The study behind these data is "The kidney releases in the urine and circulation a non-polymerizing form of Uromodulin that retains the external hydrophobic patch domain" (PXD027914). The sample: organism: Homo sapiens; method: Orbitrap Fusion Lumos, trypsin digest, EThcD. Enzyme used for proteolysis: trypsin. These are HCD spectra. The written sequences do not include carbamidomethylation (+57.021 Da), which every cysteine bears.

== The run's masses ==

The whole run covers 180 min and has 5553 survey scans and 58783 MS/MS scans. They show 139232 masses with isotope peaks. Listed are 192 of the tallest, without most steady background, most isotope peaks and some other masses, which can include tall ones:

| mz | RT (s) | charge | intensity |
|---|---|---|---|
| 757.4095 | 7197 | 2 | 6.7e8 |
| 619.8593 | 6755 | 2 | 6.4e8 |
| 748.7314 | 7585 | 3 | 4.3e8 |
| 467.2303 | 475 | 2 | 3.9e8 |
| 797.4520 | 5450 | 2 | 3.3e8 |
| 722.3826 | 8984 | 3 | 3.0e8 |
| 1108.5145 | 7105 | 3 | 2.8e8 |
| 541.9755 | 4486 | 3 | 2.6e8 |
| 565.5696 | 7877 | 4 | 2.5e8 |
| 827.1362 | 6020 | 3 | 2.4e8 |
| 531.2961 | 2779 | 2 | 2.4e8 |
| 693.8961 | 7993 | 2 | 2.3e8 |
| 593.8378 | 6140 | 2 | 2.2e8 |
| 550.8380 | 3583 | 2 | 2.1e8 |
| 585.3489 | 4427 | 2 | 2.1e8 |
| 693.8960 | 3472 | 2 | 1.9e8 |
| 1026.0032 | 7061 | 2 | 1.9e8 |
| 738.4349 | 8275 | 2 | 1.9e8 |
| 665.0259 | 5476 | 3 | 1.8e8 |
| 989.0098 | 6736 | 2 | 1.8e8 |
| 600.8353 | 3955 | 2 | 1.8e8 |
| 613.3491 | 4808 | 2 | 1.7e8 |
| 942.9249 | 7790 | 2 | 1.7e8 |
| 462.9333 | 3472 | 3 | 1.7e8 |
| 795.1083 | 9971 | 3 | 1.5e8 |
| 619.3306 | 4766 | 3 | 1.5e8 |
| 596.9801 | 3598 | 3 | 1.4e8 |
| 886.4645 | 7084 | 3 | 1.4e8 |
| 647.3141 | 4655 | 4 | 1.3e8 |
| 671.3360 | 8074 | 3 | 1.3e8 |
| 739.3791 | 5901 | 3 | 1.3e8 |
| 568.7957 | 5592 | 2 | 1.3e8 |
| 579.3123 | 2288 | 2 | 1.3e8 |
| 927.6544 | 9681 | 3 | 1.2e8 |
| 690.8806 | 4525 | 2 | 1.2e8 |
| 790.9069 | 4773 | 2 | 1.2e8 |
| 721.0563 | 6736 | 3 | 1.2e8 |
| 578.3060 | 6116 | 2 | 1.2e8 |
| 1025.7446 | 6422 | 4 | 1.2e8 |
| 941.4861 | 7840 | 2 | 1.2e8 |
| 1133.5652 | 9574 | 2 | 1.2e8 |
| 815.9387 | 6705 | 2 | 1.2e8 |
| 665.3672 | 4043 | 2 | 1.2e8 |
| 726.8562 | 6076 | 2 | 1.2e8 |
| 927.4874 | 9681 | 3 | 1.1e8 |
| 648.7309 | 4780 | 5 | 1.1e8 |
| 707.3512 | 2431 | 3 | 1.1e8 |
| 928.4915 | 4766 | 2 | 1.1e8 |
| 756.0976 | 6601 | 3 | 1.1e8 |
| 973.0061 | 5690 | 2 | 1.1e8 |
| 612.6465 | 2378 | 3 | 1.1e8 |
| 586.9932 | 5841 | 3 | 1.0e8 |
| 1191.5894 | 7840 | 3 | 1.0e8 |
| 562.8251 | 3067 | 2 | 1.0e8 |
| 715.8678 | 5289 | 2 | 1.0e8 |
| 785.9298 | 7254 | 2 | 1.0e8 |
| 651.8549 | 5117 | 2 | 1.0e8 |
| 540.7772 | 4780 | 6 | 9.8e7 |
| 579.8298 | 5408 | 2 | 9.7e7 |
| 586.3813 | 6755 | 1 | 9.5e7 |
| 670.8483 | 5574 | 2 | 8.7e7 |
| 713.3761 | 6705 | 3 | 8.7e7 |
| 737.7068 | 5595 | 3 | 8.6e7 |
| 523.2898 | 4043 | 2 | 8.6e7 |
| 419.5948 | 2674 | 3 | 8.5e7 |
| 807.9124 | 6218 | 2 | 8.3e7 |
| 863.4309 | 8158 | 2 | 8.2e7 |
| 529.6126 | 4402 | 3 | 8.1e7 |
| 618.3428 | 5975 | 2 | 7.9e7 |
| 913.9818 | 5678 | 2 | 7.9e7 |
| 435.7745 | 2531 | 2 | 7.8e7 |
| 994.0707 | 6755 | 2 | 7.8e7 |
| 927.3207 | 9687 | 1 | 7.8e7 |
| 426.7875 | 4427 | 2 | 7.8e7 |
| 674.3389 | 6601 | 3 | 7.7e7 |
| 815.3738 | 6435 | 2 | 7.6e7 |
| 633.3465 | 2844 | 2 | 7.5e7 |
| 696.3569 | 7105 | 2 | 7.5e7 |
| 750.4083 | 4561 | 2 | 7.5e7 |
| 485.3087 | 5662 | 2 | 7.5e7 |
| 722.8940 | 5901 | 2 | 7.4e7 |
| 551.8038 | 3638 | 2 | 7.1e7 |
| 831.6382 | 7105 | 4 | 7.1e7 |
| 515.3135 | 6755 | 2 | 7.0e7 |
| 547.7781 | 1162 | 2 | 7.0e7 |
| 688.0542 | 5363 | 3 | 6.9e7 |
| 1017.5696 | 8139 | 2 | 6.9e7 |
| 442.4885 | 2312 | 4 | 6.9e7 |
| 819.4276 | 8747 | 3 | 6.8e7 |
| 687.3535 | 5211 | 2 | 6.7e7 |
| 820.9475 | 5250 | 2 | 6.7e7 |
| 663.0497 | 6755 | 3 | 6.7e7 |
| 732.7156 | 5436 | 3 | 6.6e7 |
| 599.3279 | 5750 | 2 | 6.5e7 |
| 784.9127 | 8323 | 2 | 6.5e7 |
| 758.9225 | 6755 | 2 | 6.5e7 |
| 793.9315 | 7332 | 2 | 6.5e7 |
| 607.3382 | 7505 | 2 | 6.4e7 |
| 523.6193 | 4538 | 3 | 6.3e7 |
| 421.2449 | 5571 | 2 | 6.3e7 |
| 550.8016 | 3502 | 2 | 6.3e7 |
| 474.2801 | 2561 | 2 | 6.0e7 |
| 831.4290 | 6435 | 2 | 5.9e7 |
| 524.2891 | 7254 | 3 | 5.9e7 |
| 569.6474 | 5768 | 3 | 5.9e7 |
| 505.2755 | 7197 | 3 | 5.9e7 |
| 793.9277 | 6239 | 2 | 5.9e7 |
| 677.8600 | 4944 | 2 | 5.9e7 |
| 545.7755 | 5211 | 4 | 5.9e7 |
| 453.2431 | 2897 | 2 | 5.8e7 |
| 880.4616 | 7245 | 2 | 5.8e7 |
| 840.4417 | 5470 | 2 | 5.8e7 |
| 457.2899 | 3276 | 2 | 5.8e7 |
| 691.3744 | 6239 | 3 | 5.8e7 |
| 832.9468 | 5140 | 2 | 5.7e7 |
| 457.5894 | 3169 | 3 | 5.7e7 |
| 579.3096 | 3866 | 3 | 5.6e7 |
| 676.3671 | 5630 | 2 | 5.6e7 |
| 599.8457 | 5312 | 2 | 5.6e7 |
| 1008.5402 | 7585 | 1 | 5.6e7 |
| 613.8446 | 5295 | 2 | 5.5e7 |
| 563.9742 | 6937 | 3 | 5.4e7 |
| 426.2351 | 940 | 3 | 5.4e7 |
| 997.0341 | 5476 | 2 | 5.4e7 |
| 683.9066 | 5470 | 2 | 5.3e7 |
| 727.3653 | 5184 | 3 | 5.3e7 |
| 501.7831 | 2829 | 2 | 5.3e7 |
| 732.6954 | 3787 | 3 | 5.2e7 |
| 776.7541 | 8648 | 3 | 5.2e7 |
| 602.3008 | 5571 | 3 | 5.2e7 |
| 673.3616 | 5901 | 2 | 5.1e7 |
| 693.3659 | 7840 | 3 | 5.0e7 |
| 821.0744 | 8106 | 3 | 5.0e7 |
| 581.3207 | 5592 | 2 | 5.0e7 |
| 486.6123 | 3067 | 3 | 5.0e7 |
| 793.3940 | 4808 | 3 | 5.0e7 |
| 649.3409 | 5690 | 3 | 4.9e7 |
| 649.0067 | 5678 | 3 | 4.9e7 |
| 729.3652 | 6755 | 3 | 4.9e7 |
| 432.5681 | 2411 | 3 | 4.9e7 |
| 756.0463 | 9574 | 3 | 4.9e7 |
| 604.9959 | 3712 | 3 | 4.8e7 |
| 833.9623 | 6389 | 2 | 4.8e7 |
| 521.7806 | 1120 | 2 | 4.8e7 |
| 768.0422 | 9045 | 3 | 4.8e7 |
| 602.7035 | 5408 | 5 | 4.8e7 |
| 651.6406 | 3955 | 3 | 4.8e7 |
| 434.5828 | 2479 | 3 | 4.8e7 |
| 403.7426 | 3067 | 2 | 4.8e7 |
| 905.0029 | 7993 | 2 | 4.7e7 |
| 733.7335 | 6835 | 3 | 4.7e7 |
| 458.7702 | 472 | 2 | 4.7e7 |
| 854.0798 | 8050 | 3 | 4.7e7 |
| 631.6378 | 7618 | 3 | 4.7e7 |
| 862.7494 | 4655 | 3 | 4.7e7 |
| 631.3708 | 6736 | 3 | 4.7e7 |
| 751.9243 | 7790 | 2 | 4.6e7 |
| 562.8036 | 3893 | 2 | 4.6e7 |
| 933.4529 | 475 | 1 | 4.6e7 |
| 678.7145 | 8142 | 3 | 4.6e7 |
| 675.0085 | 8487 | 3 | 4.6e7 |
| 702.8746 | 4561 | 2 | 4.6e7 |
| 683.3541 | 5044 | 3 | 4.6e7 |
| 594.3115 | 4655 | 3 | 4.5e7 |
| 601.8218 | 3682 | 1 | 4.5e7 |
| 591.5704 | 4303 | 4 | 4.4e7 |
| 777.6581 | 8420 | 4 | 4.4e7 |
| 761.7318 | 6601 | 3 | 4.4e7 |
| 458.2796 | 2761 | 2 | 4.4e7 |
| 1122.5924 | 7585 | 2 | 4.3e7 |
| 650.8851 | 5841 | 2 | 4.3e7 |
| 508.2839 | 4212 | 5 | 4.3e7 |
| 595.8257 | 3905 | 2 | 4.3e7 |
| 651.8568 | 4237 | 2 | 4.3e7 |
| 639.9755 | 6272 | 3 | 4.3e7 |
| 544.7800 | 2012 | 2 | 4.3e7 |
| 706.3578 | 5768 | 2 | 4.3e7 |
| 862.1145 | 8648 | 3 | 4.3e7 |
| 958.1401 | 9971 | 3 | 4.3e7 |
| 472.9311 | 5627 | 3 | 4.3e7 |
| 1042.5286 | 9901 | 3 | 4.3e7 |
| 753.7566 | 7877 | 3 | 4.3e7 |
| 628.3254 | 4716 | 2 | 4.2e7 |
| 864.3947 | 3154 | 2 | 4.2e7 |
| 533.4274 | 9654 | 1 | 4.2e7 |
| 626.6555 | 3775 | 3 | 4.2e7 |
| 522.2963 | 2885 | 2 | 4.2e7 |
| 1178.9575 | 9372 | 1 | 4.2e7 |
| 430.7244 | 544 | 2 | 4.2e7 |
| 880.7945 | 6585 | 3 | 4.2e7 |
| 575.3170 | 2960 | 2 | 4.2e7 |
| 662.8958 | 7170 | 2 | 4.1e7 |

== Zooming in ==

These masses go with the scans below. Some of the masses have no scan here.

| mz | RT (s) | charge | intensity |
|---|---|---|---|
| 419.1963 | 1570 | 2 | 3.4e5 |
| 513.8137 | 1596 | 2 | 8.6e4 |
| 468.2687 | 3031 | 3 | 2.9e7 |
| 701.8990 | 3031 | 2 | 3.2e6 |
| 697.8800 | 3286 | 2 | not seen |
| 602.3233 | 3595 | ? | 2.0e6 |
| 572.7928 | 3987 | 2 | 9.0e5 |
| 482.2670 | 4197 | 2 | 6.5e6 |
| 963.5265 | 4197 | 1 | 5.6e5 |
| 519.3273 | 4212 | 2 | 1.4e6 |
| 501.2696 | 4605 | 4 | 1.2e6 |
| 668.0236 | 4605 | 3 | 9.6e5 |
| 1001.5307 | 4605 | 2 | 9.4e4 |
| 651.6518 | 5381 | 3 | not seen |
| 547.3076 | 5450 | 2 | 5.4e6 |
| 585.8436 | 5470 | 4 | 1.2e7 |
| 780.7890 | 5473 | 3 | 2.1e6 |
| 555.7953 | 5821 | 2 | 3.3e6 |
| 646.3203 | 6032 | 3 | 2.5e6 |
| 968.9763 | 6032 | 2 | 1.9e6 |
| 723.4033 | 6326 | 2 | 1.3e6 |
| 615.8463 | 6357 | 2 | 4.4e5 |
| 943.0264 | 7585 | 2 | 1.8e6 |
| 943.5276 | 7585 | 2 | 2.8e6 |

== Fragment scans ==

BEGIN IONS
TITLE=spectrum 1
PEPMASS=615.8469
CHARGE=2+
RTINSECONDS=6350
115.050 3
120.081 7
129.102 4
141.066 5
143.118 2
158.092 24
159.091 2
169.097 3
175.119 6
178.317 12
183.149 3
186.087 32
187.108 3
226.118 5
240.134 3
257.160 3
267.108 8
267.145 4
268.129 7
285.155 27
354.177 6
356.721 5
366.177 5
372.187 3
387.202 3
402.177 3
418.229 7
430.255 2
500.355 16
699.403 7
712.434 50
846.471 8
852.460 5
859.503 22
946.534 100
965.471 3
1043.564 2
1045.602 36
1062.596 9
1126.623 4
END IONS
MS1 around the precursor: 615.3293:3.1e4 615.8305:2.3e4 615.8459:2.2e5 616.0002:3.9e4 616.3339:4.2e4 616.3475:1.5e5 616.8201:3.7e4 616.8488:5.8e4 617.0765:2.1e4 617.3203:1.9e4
Annotation: 120.081 -> immonium F; 158.092 -> a2; 169.097 -> VS-H2O internal; 175.119 -> y1; 186.087 -> b2; 187.108 -> VS internal; 257.160 -> a3; 267.145 -> b3-H2O; 268.129 -> b3-NH3; 285.155 -> b3; 354.177 -> b4-H2O; 356.721 -> y6^2; 372.187 -> b4; 430.255 -> y7^2; 500.355 -> y4; 712.434 -> y6; 859.503 -> y7; 946.534 -> y8; 1045.602 -> y9
What it could be:
#1 NAVSFPDILVR, probability 99%

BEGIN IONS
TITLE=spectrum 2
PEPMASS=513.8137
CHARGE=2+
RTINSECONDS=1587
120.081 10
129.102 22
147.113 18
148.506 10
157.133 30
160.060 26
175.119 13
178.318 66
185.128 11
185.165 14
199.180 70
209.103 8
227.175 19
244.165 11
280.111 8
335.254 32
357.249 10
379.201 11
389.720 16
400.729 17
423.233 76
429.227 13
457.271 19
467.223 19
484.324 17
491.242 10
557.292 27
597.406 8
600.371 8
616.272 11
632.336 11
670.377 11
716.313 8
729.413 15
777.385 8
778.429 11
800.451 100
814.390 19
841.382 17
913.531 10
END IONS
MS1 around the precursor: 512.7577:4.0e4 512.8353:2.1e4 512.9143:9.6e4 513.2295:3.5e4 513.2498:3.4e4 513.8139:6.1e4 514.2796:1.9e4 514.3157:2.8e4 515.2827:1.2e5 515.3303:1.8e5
Annotation: 129.102 -> y1-H2O; 147.113 -> y1; 199.180 -> a2; 227.175 -> b2; 244.165 -> y2; 357.249 -> y3; 400.729 -> y7^2; 457.271 -> y8^2; 600.371 -> y5; 670.377 -> b6; 729.413 -> y6; 800.451 -> y7; 913.531 -> y8
What it could be:
#1 LIAEKDLPK, probability 99%

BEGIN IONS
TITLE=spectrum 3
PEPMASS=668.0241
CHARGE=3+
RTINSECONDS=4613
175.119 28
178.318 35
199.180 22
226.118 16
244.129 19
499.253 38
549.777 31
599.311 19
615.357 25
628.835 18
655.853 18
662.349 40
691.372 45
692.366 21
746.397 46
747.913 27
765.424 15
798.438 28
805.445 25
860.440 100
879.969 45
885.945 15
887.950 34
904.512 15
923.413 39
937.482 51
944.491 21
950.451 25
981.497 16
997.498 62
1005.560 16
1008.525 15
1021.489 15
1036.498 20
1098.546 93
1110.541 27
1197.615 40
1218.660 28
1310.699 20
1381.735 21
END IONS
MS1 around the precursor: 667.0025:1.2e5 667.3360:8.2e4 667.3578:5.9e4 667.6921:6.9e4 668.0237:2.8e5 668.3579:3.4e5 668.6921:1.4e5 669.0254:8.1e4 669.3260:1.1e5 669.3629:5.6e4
Annotation: 175.119 -> y1; 226.118 -> b2-H2O; 244.129 -> b2; 499.253 -> y8^2; 549.777 -> y9^2; 599.311 -> y10^2; 615.357 -> y5; 628.835 -> b11^2; 655.853 -> y11^2; 662.349 -> p-NH3^3; 691.372 -> y12^2; 692.366 -> b6; 746.397 -> y6; 747.913 -> y13^2; 798.438 -> y14^2; 805.445 -> b7; 860.440 -> y7; 879.969 -> y15^2; 904.512 -> b8; 937.482 -> y16^2; 997.498 -> y8; 1005.560 -> b9; 1098.546 -> y9; 1197.615 -> y10; 1310.699 -> y11; 1381.735 -> y12
What it could be:
#1 KDYTIALVTHNMQQAIR, probability 99%

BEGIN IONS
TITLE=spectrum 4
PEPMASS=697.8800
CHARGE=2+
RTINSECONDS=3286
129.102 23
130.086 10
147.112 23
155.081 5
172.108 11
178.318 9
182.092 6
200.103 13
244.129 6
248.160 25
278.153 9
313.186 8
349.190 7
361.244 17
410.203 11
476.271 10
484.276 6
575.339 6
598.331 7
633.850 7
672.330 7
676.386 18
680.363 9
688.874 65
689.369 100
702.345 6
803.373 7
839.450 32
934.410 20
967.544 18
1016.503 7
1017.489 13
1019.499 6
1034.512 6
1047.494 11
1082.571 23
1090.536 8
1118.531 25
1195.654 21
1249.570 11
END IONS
Annotation: 129.102 -> y1-H2O; 130.086 -> y1-NH3; 147.112 -> y1; 172.108 -> a2; 182.092 -> b2-H2O; 200.103 -> b2; 244.129 -> DK internal; 248.160 -> y2; 313.186 -> b3; 361.244 -> y3; 410.203 -> b4-H2O; 476.271 -> y4; 484.276 -> y8^2; 575.339 -> y5; 598.331 -> y10^2; 633.850 -> y11^2; 676.386 -> y6; 688.874 -> p-H2O^2; 689.369 -> p-NH3^2; 702.345 -> b6-NH3; 839.450 -> y7; 967.544 -> y8; 1016.503 -> b9-H2O; 1017.489 -> b9-NH3; 1034.512 -> b9; 1082.571 -> y9; 1195.654 -> y10
What it could be:
#1 QALDKYTVDLTK, probability 99%

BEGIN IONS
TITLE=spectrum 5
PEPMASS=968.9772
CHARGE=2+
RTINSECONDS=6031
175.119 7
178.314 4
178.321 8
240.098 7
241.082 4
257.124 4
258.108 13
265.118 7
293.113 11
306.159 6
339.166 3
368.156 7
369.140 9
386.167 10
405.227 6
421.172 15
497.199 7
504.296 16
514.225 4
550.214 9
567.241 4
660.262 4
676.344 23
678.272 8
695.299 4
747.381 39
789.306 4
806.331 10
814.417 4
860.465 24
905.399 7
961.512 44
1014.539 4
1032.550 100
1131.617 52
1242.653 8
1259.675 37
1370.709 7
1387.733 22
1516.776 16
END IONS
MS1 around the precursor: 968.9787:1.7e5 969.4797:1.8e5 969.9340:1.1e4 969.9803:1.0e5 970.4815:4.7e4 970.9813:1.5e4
Annotation: 175.119 -> y1; 240.098 -> EQ-H2O internal; 257.124 -> QQ internal; 258.108 -> EQ internal; 265.118 -> a2; 293.113 -> b2; 306.159 -> y2; 368.156 -> QEQ-H2O internal; 386.167 -> QEQ internal; 405.227 -> y3; 421.172 -> b3; 504.296 -> y4; 514.225 -> QEQQ internal; 550.214 -> b4; 660.262 -> b5-H2O; 676.344 -> y6; 678.272 -> b5; 747.381 -> y7; 789.306 -> b6-NH3; 806.331 -> b6; 860.465 -> y8; 905.399 -> b7; 961.512 -> y9; 1014.539 -> y10-H2O; 1032.550 -> y10; 1131.617 -> y11; 1242.653 -> y12-NH3; 1259.675 -> y12; 1370.709 -> y13-NH3; 1387.733 -> y13; 1516.776 -> y14
What it could be:
#1 YEQEQQVATLAGDVVMR, probability 99%

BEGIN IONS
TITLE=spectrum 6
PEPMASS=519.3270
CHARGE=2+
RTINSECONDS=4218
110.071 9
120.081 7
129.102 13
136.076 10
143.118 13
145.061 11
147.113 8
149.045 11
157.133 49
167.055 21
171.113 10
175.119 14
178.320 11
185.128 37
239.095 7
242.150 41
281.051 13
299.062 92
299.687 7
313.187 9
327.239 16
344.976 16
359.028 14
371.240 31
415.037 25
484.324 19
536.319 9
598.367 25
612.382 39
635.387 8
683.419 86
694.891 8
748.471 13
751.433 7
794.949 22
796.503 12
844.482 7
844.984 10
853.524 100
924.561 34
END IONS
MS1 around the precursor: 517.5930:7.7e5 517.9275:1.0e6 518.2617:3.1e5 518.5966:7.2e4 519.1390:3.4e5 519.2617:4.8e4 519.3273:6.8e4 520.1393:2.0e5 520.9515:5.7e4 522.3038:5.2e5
Annotation: 143.118 -> GL-CO internal; 157.133 -> a2; 171.113 -> GL internal; 175.119 -> y1; 185.128 -> b2; 242.150 -> b3; 313.187 -> LAQ internal; 371.240 -> y3; 484.324 -> y4; 536.319 -> b6-H2O; 612.382 -> y5; 683.419 -> y6; 796.503 -> y7; 853.524 -> y8; 924.561 -> y9
What it could be:
#1 LAGLAQIPVR, probability 99%

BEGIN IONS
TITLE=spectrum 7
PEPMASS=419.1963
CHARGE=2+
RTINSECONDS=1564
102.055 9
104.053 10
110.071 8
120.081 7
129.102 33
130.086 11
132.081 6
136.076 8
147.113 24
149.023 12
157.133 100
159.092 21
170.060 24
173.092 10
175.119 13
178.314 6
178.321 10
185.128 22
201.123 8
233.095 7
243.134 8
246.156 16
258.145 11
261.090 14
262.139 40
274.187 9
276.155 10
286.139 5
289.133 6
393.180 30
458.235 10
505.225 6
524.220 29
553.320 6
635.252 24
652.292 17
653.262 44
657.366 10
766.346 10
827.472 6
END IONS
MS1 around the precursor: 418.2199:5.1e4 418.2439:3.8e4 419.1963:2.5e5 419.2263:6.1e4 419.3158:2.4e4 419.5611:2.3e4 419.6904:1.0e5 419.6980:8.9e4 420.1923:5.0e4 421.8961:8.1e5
Annotation: 102.055 -> immonium E; 104.053 -> immonium M; 129.102 -> y1-H2O; 130.086 -> y1-NH3; 147.113 -> y1; 157.133 -> a2; 185.128 -> b2; 233.095 -> EM-CO internal; 243.134 -> LE internal; 261.090 -> EM internal; 262.139 -> y2; 393.180 -> y3; 524.220 -> y4; 635.252 -> y5-H2O; 653.262 -> y5; 766.346 -> y6
What it could be:
#1 ALEMMDK, probability 99%

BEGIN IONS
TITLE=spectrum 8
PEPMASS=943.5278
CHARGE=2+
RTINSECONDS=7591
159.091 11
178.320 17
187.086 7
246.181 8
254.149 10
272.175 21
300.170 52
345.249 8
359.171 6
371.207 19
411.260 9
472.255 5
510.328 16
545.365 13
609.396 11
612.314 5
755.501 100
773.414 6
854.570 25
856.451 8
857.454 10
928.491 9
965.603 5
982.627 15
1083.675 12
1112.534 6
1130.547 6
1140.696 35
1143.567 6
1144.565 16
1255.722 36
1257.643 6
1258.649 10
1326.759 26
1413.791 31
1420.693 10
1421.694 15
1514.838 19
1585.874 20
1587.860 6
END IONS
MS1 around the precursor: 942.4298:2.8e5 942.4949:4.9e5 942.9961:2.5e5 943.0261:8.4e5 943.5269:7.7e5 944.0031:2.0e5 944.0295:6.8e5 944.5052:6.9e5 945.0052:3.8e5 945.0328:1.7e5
Annotation: 159.091 -> immonium W; 246.181 -> y2; 272.175 -> a2; 300.170 -> b2; 345.249 -> y3; 359.171 -> WAT internal; 371.207 -> b3; 411.260 -> PISL internal; 472.255 -> b4; 510.328 -> PISLV internal; 545.365 -> y5; 609.396 -> PISLVV internal; 612.314 -> b6-H2O; 755.501 -> y7; 854.570 -> y8; 965.603 -> y9-NH3; 982.627 -> y9; 1083.675 -> y10; 1112.534 -> b11-H2O; 1130.547 -> b11; 1140.696 -> y11; 1255.722 -> y12; 1326.759 -> y13; 1413.791 -> y14; 1514.838 -> y15; 1585.874 -> y16
What it could be:
#1 LWATSADGTQVPISLVVK with an M+1 precursor, probability 99%

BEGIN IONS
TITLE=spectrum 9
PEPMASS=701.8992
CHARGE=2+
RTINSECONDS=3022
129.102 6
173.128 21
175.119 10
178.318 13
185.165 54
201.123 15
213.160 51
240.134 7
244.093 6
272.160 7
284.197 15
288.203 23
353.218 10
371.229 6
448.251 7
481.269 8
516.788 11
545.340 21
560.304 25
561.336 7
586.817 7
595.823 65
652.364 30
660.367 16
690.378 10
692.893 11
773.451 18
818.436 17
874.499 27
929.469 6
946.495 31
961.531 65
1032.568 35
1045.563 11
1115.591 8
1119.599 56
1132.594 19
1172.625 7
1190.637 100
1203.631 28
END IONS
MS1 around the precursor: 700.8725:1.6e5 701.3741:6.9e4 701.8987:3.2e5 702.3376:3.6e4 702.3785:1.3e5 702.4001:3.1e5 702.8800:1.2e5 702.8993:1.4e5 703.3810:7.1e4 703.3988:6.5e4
Annotation: 175.119 -> y1; 185.165 -> a2; 213.160 -> b2; 284.197 -> b3; 288.203 -> y2; 353.218 -> b4-H2O; 371.229 -> b4; 481.269 -> y8^2; 516.788 -> y9^2; 545.340 -> y4; 560.304 -> y10^2; 586.817 -> y11-H2O^2; 595.823 -> y11^2; 652.364 -> y12^2; 660.367 -> y5; 692.893 -> p-H2O^2; 773.451 -> y6; 874.499 -> y7; 961.531 -> y8; 1032.568 -> y9; 1115.591 -> b11; 1119.599 -> y10; 1172.625 -> y11-H2O; 1190.637 -> y11
What it could be:
#1 VLASASTLDKELR, probability 99%
Probable co-eluting peptide: TVASVQQELATTR, charge 2, m/z 702.38; its peaks: 201.123 -> b2; 272.160 -> b3; 448.251 -> y4; 561.336 -> y5; 690.378 -> y6; 818.436 -> y7; 946.495 -> y8; 1045.563 -> y9; 1132.594 -> y10; 1203.631 -> y11

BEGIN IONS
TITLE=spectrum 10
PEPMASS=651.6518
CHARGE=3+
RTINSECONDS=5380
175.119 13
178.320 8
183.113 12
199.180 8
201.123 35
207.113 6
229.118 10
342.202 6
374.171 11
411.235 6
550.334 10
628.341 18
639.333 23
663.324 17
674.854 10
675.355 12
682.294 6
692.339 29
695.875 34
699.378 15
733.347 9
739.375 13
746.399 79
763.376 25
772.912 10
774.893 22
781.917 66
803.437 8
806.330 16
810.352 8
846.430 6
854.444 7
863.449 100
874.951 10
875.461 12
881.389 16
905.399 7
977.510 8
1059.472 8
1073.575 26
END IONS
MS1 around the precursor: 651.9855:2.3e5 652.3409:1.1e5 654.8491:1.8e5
Against scan 5, this peptide measures about 15.99 Da heavier. Recurring here: that scan's b6, b7 and y1. Moved by the same mass: scan 5's y6 to 692.339, y7 to 763.376, y9 to 977.510.
Annotation: 175.119 -> y1; 628.341 -> y6-CH4SO; 692.339 -> y6; 699.378 -> y7-CH4SO; 763.376 -> y7; 806.330 -> b6; 905.399 -> b7; 977.510 -> y9; 1059.472 -> b9-H2O
What it could be:
#1 YEQEQQVATLAGDVVM[Oxidation]R, probability 80%
#2 YQQEEQVATLAGDVVM[Oxidation]R, probability 10%
More than one peptide fits the precursor and some of the fragments.

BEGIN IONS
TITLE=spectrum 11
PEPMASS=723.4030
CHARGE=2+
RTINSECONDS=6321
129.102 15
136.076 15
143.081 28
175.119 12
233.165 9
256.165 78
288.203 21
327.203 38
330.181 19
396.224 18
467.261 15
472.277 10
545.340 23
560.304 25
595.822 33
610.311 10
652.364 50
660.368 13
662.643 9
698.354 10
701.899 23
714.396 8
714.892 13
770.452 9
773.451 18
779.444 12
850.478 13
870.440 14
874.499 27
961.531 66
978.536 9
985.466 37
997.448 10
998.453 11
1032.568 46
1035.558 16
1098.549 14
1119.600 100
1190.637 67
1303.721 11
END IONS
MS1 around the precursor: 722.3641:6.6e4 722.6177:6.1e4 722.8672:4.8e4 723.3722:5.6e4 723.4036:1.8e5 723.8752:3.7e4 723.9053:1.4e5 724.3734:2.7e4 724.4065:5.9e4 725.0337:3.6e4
Compared with scan 9, this peptide measures about 43.01 Da heavier. Recurring here: that scan's y7, y8, y9, y10, y10^2, y11, y11^2 and y12^2. Shifted by that mass: scan 9's b2 to 256.165, b3 to 327.203.
Annotation: 143.081 -> b1; 175.119 -> y1; 256.165 -> b2; 288.203 -> y2; 327.203 -> b3; 396.224 -> b4-H2O; 467.261 -> b5-H2O; 545.340 -> y4; 560.304 -> y10^2; 595.822 -> y11^2; 652.364 -> y12^2; 660.368 -> y5; 714.396 -> p-H2O^2; 714.892 -> p-NH3^2; 773.451 -> y6; 874.499 -> y7; 961.531 -> y8; 1032.568 -> y9; 1119.600 -> y10; 1190.637 -> y11; 1303.721 -> y12
What it could be:
#1 [Carbamyl]-VLASASTLDKELR, probability 90%

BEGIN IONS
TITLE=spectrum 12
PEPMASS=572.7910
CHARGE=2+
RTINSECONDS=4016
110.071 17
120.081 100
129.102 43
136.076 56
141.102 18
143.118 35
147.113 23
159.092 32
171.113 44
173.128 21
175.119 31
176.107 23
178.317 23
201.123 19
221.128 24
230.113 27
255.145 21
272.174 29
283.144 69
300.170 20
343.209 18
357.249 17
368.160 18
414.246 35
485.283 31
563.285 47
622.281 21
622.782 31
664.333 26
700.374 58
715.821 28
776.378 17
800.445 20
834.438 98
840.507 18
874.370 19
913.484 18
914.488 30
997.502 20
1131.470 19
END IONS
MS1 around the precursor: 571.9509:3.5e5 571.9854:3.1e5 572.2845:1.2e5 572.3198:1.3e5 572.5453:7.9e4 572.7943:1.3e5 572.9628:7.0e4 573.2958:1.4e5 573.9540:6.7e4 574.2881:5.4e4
Annotation: 120.081 -> immonium F; 129.102 -> y1-H2O; 136.076 -> immonium Y; 147.113 -> y1; 283.144 -> a2; 368.160 -> b3; 563.285 -> y5; 664.333 -> y6; 834.438 -> y8; 997.502 -> y9
What it could be:
#1 FYGLTPTSMK, probability 99%
Probable co-eluting peptide: TGITVTQVNVQSAAAPR, charge 3, m/z 571.65; its peaks: 175.119 -> y1; 343.209 -> y3; 414.246 -> y4; 485.283 -> y5; 700.374 -> y7; 800.445 -> b8; 913.484 -> y9; 914.488 -> b9

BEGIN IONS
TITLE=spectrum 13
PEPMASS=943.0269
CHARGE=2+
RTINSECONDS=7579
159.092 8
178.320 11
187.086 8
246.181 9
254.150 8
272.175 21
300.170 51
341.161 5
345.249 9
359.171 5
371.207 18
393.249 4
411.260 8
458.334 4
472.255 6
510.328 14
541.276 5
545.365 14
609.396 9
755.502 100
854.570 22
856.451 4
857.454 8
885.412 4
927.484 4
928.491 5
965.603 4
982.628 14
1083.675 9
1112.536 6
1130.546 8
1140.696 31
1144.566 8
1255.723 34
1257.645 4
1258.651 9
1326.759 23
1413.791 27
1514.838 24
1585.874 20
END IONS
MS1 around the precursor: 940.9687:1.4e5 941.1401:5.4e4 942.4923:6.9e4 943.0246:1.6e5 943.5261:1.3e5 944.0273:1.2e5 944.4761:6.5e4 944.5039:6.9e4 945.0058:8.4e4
Annotation: 159.092 -> immonium W; 246.181 -> y2; 272.175 -> a2; 300.170 -> b2; 341.161 -> WAT-H2O internal; 345.249 -> y3; 359.171 -> WAT internal; 371.207 -> b3; 411.260 -> PISL internal; 458.334 -> y4; 472.255 -> b4; 510.328 -> PISLV internal; 541.276 -> b5-H2O; 545.365 -> y5; 609.396 -> PISLVV internal; 755.502 -> y7; 854.570 -> y8; 885.412 -> b9-H2O; 965.603 -> y9-NH3; 982.628 -> y9; 1083.675 -> y10; 1112.536 -> b11-H2O; 1130.546 -> b11; 1140.696 -> y11; 1255.723 -> y12; 1326.759 -> y13; 1413.791 -> y14; 1514.838 -> y15; 1585.874 -> y16
What it could be:
#1 LWATSADGTQVPISLVVK, probability 99%

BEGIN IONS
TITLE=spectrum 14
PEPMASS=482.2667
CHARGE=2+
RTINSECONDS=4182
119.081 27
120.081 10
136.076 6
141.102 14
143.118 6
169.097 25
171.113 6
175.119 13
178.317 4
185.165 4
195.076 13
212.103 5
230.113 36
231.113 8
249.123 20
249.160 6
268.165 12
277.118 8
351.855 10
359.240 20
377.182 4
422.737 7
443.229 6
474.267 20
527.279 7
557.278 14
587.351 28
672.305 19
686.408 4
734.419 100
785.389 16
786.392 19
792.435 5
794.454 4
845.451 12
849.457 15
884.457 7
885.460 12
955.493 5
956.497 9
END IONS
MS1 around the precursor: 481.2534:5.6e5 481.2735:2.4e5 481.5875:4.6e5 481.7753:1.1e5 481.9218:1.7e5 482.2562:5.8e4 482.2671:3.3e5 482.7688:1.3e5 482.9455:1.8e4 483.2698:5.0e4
Annotation: 120.081 -> immonium F; 175.119 -> y1; 212.103 -> b2-H2O; 230.113 -> b2; 359.240 -> y3; 377.182 -> b3; 422.737 -> y7-H2O^2; 474.267 -> y4; 587.351 -> y5; 734.419 -> y6; 845.451 -> y7-NH3
What it could be:
#1 TQFLDALR, probability 99%
Probable co-eluting peptide: EFLPAVIDSAHSR, charge 3, m/z 481.25; its peaks: 277.118 -> b2; 557.278 -> y5; 672.305 -> y6; 785.389 -> y7; 884.457 -> y8; 955.493 -> y9

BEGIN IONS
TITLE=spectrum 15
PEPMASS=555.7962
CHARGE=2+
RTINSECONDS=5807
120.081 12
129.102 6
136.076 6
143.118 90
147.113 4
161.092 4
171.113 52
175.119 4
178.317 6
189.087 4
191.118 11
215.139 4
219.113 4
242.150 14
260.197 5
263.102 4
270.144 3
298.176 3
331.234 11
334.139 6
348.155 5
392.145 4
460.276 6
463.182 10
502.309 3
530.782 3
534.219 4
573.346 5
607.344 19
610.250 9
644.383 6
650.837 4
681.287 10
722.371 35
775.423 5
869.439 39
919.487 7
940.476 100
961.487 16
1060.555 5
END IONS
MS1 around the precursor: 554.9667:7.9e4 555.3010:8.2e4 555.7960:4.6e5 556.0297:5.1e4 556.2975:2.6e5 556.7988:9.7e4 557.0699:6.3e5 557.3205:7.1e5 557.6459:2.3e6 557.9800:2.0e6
Annotation: 120.081 -> immonium F; 129.102 -> y1-H2O; 143.118 -> a2; 147.113 -> y1; 171.113 -> b2; 191.118 -> AF-CO internal; 219.113 -> AF internal; 242.150 -> b3; 260.197 -> y2; 263.102 -> FD internal; 331.234 -> y3; 334.139 -> AFD internal; 348.155 -> FEA internal; 392.145 -> DFE internal; 460.276 -> y4; 463.182 -> DFEA internal; 607.344 -> y5; 722.371 -> y6; 869.439 -> y7; 940.476 -> y8
What it could be:
#1 AVAFDFEALK, probability 99%

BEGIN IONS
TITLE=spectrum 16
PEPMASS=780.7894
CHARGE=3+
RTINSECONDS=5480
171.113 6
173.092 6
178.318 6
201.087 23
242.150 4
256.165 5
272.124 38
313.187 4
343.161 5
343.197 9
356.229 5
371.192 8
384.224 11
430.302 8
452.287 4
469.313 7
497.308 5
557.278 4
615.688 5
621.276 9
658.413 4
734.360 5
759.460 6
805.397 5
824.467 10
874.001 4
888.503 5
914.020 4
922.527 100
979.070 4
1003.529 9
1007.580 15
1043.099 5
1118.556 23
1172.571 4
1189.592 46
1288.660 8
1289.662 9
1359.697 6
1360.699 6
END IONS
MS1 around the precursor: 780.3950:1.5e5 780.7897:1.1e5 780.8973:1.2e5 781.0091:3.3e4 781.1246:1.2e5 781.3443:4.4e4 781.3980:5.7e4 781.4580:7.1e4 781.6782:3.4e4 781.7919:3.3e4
Annotation: 242.150 -> LAG internal; 256.165 -> b3; 313.187 -> ALAG internal; 356.229 -> a5; 384.224 -> b5; 469.313 -> a6; 497.308 -> b6; 759.460 -> b17^2; 824.467 -> y16^2; 874.001 -> y17^2; 914.020 -> y18-NH3^2; 922.527 -> y18^2; 979.070 -> y19^2; 1007.580 -> y20^2; 1043.099 -> y21^2
What it could be:
#1 AALAGLPVGGGTAVIIRPVHVESR, probability 90%
Probable co-eluting peptide: AEAVADDETLDGLIK, charge 2, m/z 780.40; its peaks: 201.087 -> b2; 272.124 -> b3; 371.192 -> b4; 430.302 -> y4; 658.413 -> y6; 888.503 -> y8; 1003.529 -> y9; 1118.556 -> y10; 1189.592 -> y11; 1288.660 -> y12; 1359.697 -> y13

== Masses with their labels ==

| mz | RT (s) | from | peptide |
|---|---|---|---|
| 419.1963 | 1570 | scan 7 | ALEMMDK |
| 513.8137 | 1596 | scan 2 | LIAEKDLPK |
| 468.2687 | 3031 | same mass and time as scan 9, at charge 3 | VLASASTLDKELR |
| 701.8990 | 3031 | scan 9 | VLASASTLDKELR |
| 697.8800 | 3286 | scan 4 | QALDKYTVDLTK |
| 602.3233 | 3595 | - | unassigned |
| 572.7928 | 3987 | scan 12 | FYGLTPTSMK |
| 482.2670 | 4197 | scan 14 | TQFLDALR |
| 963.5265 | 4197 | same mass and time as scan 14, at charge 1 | TQFLDALR |
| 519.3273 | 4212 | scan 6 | LAGLAQIPVR |
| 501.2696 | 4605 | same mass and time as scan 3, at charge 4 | KDYTIALVTHNMQQAIR |
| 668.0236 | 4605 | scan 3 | KDYTIALVTHNMQQAIR |
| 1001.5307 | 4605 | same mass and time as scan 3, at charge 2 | KDYTIALVTHNMQQAIR |
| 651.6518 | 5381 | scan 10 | YEQEQQVATLAGDVVM[Oxidation]R (uncertain) |
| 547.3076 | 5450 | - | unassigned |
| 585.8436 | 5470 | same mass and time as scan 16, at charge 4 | AALAGLPVGGGTAVIIRPVHVESR |
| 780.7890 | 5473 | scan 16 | AALAGLPVGGGTAVIIRPVHVESR |
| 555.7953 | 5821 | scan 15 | AVAFDFEALK |
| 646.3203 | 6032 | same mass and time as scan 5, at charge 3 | YEQEQQVATLAGDVVMR |
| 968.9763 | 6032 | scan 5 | YEQEQQVATLAGDVVMR |
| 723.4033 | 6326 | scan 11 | [Carbamyl]-VLASASTLDKELR |
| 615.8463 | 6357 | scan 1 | NAVSFPDILVR |
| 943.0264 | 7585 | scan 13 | LWATSADGTQVPISLVVK |
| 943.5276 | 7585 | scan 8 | LWATSADGTQVPISLVVK with an M+1 precursor |